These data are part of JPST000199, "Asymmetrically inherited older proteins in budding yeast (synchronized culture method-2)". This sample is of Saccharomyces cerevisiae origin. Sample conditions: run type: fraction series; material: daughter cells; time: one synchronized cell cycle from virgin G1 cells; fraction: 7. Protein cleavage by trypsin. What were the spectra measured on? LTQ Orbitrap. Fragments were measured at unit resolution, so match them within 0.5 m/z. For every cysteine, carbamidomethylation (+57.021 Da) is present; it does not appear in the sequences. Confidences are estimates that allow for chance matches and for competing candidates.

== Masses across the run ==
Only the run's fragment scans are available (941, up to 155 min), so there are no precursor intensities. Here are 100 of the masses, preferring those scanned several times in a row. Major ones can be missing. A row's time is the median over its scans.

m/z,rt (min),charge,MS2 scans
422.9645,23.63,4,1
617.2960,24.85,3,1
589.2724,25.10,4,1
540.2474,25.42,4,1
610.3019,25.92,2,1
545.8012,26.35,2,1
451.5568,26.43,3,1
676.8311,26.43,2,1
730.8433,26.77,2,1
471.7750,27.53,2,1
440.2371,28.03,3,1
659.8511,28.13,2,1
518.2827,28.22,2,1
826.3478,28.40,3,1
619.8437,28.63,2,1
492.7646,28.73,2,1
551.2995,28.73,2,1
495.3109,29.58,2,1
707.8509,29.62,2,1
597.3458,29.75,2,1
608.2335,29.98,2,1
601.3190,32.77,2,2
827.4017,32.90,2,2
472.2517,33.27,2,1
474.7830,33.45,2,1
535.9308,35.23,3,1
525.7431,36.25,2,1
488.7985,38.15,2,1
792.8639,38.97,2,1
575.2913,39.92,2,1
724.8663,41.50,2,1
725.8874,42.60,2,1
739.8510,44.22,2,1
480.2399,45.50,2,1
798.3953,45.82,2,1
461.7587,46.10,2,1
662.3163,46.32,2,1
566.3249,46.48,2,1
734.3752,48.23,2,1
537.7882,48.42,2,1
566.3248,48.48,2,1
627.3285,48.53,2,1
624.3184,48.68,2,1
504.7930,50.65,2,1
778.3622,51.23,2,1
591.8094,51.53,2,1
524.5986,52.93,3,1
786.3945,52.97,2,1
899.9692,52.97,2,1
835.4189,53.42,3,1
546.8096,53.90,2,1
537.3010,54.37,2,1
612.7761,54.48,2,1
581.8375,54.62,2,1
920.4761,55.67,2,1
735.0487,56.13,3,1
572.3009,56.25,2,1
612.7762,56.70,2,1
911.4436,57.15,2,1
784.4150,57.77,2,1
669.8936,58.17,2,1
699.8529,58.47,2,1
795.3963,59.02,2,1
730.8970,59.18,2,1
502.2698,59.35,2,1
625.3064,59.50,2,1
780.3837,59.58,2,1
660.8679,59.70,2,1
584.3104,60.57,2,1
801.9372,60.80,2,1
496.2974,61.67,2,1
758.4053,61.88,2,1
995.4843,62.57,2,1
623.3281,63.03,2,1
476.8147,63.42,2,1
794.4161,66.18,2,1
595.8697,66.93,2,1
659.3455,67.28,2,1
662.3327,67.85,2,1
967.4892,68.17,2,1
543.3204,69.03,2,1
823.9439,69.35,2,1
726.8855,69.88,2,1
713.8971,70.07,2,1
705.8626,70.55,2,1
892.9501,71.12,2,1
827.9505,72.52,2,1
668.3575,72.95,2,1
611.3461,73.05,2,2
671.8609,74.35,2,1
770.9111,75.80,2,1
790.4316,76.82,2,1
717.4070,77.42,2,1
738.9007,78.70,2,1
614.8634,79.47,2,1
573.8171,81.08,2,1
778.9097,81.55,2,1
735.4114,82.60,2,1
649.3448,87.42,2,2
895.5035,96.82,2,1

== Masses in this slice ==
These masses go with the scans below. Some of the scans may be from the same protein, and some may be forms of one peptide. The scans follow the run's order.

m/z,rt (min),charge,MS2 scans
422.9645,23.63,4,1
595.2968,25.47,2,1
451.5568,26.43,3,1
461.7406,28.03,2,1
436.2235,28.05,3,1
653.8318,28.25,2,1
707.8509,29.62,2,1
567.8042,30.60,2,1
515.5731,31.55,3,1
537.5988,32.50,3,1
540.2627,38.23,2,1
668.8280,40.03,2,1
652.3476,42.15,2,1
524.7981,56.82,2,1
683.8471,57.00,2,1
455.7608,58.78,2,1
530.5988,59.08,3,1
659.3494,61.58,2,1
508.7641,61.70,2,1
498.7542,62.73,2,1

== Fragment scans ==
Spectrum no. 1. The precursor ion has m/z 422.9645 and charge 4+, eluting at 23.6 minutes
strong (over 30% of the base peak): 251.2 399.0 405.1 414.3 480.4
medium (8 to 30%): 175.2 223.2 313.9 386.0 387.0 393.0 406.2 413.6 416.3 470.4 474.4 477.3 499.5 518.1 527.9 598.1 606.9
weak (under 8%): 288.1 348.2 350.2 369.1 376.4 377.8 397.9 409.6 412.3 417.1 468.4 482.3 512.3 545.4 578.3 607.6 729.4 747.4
Leading candidate: HIPEGTDKHEEQIR, confident, 99%
Fragment annotation: 416.3 y3 +QIR, 545.4 y4 +E, 470.4 y7(2+) +KHE, 313.9 y7(3+), 527.9 y8(2+) +D, 578.3 y9(2+) +T, 386.0 y9(3+), 606.9 y10(2+) +G, 405.1 y10(3+), 480.4 y12(3+) +PE, 518.1 y13(3+) +I, 251.2 b2 +HI, 348.2 b3 +P, 477.3 b4 +E, 499.5 b9-H2O(2+), 223.2 a2

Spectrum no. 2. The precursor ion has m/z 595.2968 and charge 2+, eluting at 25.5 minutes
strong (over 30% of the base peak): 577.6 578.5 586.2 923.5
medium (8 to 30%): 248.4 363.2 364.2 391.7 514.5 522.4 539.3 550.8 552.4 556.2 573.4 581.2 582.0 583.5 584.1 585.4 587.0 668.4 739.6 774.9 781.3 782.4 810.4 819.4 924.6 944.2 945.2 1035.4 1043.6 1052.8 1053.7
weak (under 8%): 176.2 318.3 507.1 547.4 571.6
Leading candidate: HENASEIYVK, confident, 99%
Fragment annotation: 522.4 y4, 923.5 y8, 1052.8 y9 +E, 539.3 b5, 668.4 b6 +E, 781.3 b7 +I, 1043.6 b9 +YV, 363.2 b3-H2O, 364.2 b3-NH3, 586.2 prec-H2O(2+), 924.6 y8 13C

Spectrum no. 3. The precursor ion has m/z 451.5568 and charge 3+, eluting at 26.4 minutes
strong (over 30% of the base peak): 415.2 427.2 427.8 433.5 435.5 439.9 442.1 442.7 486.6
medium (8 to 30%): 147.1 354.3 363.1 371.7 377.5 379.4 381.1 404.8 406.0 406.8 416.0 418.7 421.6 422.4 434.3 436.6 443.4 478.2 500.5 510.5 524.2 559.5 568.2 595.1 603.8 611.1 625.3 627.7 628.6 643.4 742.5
Leading candidate: DHGDVSNQLYAK[+6.0201], possible, 60%
Fragment annotation: 500.5 y4, 628.6 y5 +Q, 742.5 y6 +N, 371.7 y6(2+), 415.2 y7(2+) +S, 524.2 b5, 363.1 b7(2+) +SN, 427.2 b8(2+) +Q, 354.3 b7-H2O(2+)

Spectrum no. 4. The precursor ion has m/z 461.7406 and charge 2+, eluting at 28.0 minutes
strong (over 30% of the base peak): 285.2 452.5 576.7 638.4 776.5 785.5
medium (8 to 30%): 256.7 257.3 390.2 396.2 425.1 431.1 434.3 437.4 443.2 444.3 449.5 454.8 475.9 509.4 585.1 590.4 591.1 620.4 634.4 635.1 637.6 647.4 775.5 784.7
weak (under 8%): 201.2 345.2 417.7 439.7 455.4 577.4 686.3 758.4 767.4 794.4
Leading candidate: HFELGGEK[+6.0201], confident, 99%
Fragment annotation: 396.2 y4, 509.4 y5 +L, 638.4 y6 +E, 785.5 y7 +F, 285.2 b2 +HF, 767.4 y7-H2O, 452.5 prec-H2O(2+)

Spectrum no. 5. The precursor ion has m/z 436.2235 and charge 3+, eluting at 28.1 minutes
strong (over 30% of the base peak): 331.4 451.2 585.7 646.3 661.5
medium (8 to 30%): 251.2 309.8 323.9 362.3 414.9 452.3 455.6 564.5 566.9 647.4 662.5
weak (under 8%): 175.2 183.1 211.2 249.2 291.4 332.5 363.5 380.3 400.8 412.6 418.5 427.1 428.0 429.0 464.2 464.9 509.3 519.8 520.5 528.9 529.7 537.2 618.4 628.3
Leading candidate: HLEEHPLFER, confident, 99%
Fragment annotation: 175.2 y1 +R, 451.2 y3 +FE, 564.5 y4 +L, 661.5 y5 +P, 331.4 y5(2+), 464.2 y7(2+) +EH, 528.9 y8(2+) +E, 585.7 y9(2+) +L, 251.2 b2 +HL, 380.3 b3 +E, 509.3 b4 +E, 646.3 b5 +H, 323.9 b5(2+), 566.9 b9(2+), 362.3 b3-H2O, 628.3 b5-H2O, 452.3 y3 13C, 647.4 b5 13C, 662.5 y5 13C

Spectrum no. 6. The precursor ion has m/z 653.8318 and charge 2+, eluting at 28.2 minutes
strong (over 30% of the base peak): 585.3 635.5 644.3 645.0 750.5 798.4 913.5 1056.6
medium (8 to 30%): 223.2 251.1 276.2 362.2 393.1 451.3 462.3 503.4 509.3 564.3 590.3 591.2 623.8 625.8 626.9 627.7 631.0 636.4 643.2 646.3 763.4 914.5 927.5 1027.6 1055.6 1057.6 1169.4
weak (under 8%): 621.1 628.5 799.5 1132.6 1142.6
The same neutral mass as scan 5, in a different charge state and at about the same time. Recurring here: that scan's b2, b4, b5, y3, y4 and y9(2+).
Leading candidate: HLEEHPLFER, confident, 99%
Fragment annotation: 451.3 y3 +FER, 564.3 y4 +L, 798.4 y6 +HP, 927.5 y7 +E, 1056.6 y8 +E, 1169.4 y9 +L, 585.3 y9(2+), 251.1 b2 +HL, 509.3 b4 +EE, 646.3 b5 +H, 1132.6 b9, 362.2 b3-H2O, 223.2 a2, 645.0 prec-H2O(2+), 799.5 y6 13C, 1057.6 y8 13C

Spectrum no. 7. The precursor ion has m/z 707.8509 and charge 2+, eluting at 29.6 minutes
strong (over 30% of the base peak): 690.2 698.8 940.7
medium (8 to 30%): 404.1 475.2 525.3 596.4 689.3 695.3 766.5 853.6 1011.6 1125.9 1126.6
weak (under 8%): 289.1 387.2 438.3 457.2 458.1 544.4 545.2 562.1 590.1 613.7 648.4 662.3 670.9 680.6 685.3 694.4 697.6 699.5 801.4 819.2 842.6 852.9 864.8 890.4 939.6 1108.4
Leading candidate: CQDASSAVASTALK[+6.0201], confident, 99%
Fragment annotation: 438.3 y4, 525.3 y5 +S, 596.4 y6 +A, 766.5 y8 +AV, 853.6 y9 +S, 940.7 y10 +S, 1011.6 y11 +A, 1126.6 y12 +D, 289.1 b2 +CQ, 404.1 b3 +D, 475.2 b4 +A, 819.2 b8, 890.4 b9 +A, 387.2 b3-NH3, 457.2 b4-H2O, 544.4 b5-H2O, 801.4 b8-H2O, 698.8 prec-H2O(2+)

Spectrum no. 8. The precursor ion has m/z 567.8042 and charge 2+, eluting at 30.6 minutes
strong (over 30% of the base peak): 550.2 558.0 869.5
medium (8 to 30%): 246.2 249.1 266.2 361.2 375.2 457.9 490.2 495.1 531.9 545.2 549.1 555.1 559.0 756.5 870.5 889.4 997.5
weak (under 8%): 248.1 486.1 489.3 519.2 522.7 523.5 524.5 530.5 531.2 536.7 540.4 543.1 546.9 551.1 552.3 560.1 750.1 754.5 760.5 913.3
Leading candidate: HQIFLDEAR[+6.0201], confident, 99%
Fragment annotation: 756.5 y6, 869.5 y7 +I, 997.5 y8 +Q, 266.2 b2 +HQ, 754.5 b6, 248.1 b2-H2O, 249.1 b2-NH3, 361.2 b3-H2O, 870.5 y7 13C

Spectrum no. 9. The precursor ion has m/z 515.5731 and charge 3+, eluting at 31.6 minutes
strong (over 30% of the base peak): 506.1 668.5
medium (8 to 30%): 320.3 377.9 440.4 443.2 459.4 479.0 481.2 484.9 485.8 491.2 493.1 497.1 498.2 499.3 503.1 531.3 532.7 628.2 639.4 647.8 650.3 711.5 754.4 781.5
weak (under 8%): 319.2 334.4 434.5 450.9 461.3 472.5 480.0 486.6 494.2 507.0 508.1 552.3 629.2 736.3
Leading candidate: HIDDFYDSYNKK, confident, 99%
Fragment annotation: 552.3 y4, 639.4 y5 +S, 320.3 y5(2+), 754.4 y6 +D, 377.9 y6(2+), 459.4 y7(2+) +Y, 532.7 y8(2+) +F, 647.8 y10(2+) +DD, 481.2 b4, 628.2 b5 +F, 497.1 b8(2+) +YDS, 736.3 y6-H2O, 629.2 b5 13C

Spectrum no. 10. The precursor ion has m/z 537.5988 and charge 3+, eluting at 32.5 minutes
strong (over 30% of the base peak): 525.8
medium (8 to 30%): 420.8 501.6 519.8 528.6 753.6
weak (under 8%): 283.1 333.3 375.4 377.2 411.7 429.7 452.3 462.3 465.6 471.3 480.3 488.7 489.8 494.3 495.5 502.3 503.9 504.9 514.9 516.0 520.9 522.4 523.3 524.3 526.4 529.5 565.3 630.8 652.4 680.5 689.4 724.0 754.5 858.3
Leading candidate: EDHSGCTATSILVSK[+6.0201], likely, 80%
Fragment annotation: 565.3 y5, 652.4 y6 +S, 753.6 y7 +T, 525.8 b5, 429.7 b8(2+) +CTA, 480.3 b9(2+) +T, 420.8 b8-H2O(2+), 754.5 y7 13C

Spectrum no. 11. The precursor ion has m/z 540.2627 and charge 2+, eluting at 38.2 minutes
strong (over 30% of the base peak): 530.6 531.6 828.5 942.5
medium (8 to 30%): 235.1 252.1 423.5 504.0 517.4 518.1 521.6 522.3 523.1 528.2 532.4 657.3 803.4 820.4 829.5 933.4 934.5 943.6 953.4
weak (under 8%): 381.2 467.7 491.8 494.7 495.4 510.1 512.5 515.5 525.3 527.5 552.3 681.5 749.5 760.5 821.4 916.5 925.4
Leading candidate: HNFEEYIK, confident, 99%
Fragment annotation: 552.3 y4, 828.5 y6 +FE, 942.5 y7 +N, 252.1 b2 +HN, 528.2 b4 +FE, 657.3 b5 +E, 820.4 b6 +Y, 933.4 b7 +I, 925.4 y7-NH3, 235.1 b2-NH3, 381.2 b3-H2O, 510.1 b4-H2O, 803.4 b6-NH3, 916.5 b7-NH3, 531.6 prec-H2O(2+), 821.4 b6 13C, 829.5 y6 13C, 934.5 b7 13C, 943.6 y7 13C

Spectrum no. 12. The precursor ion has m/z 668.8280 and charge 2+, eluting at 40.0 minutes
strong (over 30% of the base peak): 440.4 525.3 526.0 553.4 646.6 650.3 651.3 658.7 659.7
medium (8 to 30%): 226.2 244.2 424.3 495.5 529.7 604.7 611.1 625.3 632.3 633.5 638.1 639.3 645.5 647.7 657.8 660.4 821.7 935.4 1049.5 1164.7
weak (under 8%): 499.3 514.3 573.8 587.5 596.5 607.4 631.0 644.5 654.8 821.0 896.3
Leading candidate: ATDNNYYASALK[+6.0201], confident, 99%
Fragment annotation: 424.3 y4, 495.5 y5 +A, 658.7 y6 +Y, 821.7 y7 +Y, 935.4 y8 +N, 1049.5 y9 +N, 525.3 y9(2+), 1164.7 y10 +D, 499.3 b5-NH3, 896.3 b8-NH3, 659.7 prec-H2O(2+)

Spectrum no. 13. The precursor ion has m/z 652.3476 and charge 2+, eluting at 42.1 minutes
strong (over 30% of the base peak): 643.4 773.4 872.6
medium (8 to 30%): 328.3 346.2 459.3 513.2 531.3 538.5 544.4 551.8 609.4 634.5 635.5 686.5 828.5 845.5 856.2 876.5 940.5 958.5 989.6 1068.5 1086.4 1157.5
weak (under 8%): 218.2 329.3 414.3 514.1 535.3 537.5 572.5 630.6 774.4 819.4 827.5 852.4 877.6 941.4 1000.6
Leading candidate: TDSQVSNIIQAK, confident, 99%
Fragment annotation: 218.2 y2 +AK, 346.2 y3 +Q, 459.3 y4 +I, 572.5 y5 +I, 686.5 y6 +N, 773.4 y7 +S, 872.6 y8 +V, 1000.6 y9 +Q, 544.4 y10(2+) +S, 531.3 b5, 845.5 b8 +SNI, 958.5 b9 +I, 1086.4 b10 +Q, 1157.5 b11 +A, 535.3 y10-H2O(2+), 414.3 b4-H2O, 513.2 b5-H2O, 827.5 b8-H2O, 940.5 b9-H2O, 1068.5 b10-H2O, 643.4 prec-H2O(2+), 774.4 y7 13C

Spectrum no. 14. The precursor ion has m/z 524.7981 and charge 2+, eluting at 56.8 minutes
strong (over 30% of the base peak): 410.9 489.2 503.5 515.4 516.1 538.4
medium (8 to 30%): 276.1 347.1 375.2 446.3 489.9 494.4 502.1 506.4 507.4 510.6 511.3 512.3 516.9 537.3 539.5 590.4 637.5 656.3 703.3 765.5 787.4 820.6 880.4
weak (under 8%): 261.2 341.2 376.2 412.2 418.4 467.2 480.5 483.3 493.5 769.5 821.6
Leading candidate: APDQVPLFR[+6.0201], confident, 99%
Fragment annotation: 538.4 y4, 637.5 y5 +V, 765.5 y6 +Q, 880.4 y7 +D, 489.2 y8(2+) +P, 412.2 b4, 511.3 b5 +V, 480.5 y8-H2O(2+), 494.4 b5-NH3, 590.4 b6-H2O, 483.3 a5, 516.1 prec-H2O(2+), 539.5 y4 13C

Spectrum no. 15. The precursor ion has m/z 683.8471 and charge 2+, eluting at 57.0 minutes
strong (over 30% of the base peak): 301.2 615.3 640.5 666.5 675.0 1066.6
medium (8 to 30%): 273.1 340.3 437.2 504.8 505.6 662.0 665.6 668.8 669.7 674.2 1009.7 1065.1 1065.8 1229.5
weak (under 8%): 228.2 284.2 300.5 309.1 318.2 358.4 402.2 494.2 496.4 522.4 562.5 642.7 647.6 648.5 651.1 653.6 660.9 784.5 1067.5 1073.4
Leading candidate: HYGPQDFEVLR[+6.0201], confident, 99%
Fragment annotation: 522.4 y4, 669.7 y5 +F, 784.5 y6 +D, 1009.7 y8 +PQ, 505.6 y8(2+), 1066.6 y9 +G, 1229.5 y10 +Y, 615.3 y10(2+), 301.2 b2 +HY, 358.4 b3 +G, 1073.4 b9, 496.4 y8-H2O(2+), 284.2 b2-NH3, 340.3 b3-H2O, 437.2 b4-H2O, 273.1 a2, 675.0 prec-H2O(2+), 1067.5 y9 13C

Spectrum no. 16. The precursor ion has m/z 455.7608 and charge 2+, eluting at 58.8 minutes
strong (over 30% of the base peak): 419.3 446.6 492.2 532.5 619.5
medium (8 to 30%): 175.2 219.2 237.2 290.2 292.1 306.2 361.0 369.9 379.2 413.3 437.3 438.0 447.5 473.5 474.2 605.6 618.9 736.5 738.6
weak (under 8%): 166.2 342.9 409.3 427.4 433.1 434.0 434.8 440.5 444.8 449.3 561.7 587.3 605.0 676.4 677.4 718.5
Leading candidate: YSKLPFR, likely, 75%
Fragment annotation: 175.2 y1 +R, 419.3 y3 +PF, 532.5 y4 +L, 379.2 b3 +YSK, 492.2 b4 +L, 736.5 b6 +PF, 474.2 b4-H2O, 718.5 b6-H2O, 446.6 prec-H2O(2+)

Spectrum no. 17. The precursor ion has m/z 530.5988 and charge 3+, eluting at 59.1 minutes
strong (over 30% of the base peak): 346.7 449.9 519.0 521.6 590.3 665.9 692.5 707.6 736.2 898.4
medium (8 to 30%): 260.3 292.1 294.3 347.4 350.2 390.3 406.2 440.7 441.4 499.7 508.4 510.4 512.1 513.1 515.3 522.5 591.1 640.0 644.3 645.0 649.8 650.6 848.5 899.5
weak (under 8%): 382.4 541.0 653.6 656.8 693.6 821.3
Leading candidate: FHPWDQSPSVDLR[+6.0201], confident, 99%
Fragment annotation: 294.3 y2 +LR[+6.0201], 508.4 y4 +VD, 692.5 y6 +PS, 346.7 y6(2+), 390.3 y7(2+) +S, 512.1 y9(2+) +DQ, 653.6 y11(2+) +PW, 382.4 b3 +FHP, 406.2 b6(2+) +WDQ, 898.4 b7 +S, 449.9 b7(2+), 640.0 b11-H2O(2+), 693.6 y6 13C, 899.5 b7 13C

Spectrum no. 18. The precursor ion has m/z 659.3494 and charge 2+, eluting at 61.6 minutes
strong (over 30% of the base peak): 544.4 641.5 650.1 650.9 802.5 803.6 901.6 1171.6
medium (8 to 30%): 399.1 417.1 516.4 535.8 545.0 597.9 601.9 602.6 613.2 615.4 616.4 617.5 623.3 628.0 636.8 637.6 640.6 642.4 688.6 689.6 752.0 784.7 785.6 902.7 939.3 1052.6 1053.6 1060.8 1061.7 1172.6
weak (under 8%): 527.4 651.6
Leading candidate: DDWVNATHILK[+6.0201], confident, 99%
Fragment annotation: 688.6 y6, 802.5 y7 +N, 901.6 y8 +V, 544.4 y9(2+) +W, 601.9 y10(2+) +D, 417.1 b3 +DDW, 939.3 b8, 1052.6 b9 +I, 399.1 b3-H2O, 613.2 b5-NH3, 516.4 y4 or b4, 650.1 prec-H2O(2+), 689.6 y6 13C, 803.6 y7 13C, 902.7 y8 13C, 1053.6 b9 13C

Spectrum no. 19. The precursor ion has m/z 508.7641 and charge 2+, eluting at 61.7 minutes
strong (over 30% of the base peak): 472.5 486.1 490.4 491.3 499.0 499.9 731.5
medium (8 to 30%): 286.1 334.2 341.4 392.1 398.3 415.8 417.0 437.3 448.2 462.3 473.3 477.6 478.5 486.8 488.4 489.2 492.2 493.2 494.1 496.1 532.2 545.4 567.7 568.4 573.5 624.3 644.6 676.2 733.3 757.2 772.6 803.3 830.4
Leading candidate: DAVWFGPPK, confident, 98%
Fragment annotation: 341.4 y3 +PPK, 398.3 y4 +G, 545.4 y5 +F, 731.5 y6 +W, 830.4 y7 +V, 286.1 b3 +DAV, 472.5 b4 +W, 676.2 b6 +FG, 473.3 b4 13C

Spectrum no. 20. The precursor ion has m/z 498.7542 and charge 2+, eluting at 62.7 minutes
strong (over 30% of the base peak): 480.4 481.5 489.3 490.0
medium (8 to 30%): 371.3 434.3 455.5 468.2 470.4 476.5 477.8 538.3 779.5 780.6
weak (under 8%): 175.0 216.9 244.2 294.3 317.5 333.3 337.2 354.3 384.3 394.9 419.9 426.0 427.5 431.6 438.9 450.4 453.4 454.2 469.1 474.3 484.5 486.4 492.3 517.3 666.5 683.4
Leading candidate: TDNWWLR[+6.0201], probable, 95%
Fragment annotation: 294.3 y2 +LR[+6.0201], 480.4 y3 +W, 666.5 y4 +W, 780.6 y5 +N, 216.9 b2 +TD, 517.3 b4 +NW, 490.0 prec-H2O(2+)

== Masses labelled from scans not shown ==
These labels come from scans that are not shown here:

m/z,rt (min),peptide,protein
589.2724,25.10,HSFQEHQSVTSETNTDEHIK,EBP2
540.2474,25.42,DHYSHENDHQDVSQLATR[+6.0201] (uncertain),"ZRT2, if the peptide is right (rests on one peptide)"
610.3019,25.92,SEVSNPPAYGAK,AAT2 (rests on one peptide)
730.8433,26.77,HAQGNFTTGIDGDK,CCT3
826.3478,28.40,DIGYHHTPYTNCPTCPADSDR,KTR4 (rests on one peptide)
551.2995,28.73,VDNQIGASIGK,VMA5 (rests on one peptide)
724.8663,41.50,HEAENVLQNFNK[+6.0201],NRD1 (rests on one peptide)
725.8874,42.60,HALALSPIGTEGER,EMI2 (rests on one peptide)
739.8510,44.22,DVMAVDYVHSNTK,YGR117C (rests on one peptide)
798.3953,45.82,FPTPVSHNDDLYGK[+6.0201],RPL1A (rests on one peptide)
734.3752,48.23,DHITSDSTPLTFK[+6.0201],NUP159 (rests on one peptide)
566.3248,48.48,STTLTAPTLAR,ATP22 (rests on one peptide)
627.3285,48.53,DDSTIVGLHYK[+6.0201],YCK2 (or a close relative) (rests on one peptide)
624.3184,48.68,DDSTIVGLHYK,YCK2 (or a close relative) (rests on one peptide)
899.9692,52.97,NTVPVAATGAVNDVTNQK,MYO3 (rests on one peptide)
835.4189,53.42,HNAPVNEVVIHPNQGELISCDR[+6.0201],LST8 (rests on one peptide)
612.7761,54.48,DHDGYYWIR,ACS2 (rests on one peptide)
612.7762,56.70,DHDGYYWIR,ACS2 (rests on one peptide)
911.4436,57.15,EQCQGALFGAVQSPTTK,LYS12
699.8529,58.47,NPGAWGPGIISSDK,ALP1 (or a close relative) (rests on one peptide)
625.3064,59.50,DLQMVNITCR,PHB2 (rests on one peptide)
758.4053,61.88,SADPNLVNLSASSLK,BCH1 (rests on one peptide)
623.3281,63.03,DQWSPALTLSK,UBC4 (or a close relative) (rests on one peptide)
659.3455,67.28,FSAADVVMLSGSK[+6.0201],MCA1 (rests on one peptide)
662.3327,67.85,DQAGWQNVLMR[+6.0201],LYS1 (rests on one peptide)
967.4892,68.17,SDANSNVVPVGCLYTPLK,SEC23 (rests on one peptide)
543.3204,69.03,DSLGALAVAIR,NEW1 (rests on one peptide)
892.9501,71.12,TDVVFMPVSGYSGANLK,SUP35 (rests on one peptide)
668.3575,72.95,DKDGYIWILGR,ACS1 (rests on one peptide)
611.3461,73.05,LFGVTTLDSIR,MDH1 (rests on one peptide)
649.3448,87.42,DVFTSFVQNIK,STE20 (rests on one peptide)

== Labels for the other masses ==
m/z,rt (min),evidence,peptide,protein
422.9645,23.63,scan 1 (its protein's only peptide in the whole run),HIPEGTDKHEEQIR,OSH7 (rests on one peptide)
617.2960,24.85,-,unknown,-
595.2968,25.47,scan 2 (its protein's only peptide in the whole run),HENASEIYVK,YOR022C (rests on one peptide)
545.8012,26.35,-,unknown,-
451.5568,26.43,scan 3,DHGDVSNQLYAK[+6.0201] (uncertain),"VMA2, if the peptide is right"
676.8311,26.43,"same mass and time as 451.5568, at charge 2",DHGDVSNQLYAK[+6.0201] (uncertain),"VMA2, if the peptide is right"
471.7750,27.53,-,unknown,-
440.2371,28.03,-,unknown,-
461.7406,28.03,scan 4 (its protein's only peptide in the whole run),HFELGGEK[+6.0201],RPL42A (rests on one peptide)
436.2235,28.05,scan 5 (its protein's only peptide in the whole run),HLEEHPLFER,TRM8 (rests on one peptide)
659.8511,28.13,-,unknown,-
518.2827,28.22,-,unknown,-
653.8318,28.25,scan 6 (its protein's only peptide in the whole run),HLEEHPLFER,TRM8 (rests on one peptide)
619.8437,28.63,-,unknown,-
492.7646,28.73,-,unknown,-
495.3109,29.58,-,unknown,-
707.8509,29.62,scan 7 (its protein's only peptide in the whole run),CQDASSAVASTALK[+6.0201],TOR2 (rests on one peptide)
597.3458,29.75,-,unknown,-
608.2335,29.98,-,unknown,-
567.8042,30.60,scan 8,HQIFLDEAR[+6.0201],NTH1 (or a close relative)
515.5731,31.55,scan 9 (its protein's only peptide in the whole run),HIDDFYDSYNKK,CLC1 (rests on one peptide)
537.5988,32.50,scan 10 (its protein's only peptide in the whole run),EDHSGCTATSILVSK[+6.0201] (uncertain),"PTC2, if the peptide is right (rests on one peptide)"
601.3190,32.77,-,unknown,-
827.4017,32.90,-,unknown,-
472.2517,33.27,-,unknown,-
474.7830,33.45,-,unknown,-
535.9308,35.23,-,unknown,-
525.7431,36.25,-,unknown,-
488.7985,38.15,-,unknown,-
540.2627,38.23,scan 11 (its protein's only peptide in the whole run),HNFEEYIK,SEC3 (rests on one peptide)
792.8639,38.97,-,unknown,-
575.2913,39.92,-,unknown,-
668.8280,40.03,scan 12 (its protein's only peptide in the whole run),ATDNNYYASALK[+6.0201],SPT6 (rests on one peptide)
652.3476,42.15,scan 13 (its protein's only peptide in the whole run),TDSQVSNIIQAK,BEM1 (rests on one peptide)
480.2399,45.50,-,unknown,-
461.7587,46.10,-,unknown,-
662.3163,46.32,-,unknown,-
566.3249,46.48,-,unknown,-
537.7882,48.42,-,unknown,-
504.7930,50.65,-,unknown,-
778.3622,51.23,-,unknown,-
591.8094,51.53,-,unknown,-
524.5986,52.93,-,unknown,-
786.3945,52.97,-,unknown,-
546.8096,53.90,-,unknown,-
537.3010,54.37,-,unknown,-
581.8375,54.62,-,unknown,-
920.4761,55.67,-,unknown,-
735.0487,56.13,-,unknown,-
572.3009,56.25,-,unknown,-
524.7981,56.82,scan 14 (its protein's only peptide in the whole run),APDQVPLFR[+6.0201],CRN1 (rests on one peptide)
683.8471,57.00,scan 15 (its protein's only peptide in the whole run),HYGPQDFEVLR[+6.0201],SCH9 (rests on one peptide)
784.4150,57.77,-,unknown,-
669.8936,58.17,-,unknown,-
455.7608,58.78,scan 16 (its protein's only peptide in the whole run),YSKLPFR (uncertain),"DUS4, if the peptide is right (rests on one peptide)"
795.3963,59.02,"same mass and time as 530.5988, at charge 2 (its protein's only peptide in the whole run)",FHPWDQSPSVDLR[+6.0201],MSS51 (rests on one peptide)
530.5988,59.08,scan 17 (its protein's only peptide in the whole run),FHPWDQSPSVDLR[+6.0201],MSS51 (rests on one peptide)
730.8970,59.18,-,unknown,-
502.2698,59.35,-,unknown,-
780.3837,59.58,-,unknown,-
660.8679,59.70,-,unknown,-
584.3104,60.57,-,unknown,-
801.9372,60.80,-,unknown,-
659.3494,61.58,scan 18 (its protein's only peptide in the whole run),DDWVNATHILK[+6.0201],MBP1 (rests on one peptide)
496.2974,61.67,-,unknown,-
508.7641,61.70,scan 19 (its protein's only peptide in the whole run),DAVWFGPPK,GDH3 (rests on one peptide)
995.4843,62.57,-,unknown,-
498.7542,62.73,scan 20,TDNWWLR[+6.0201],ADE16
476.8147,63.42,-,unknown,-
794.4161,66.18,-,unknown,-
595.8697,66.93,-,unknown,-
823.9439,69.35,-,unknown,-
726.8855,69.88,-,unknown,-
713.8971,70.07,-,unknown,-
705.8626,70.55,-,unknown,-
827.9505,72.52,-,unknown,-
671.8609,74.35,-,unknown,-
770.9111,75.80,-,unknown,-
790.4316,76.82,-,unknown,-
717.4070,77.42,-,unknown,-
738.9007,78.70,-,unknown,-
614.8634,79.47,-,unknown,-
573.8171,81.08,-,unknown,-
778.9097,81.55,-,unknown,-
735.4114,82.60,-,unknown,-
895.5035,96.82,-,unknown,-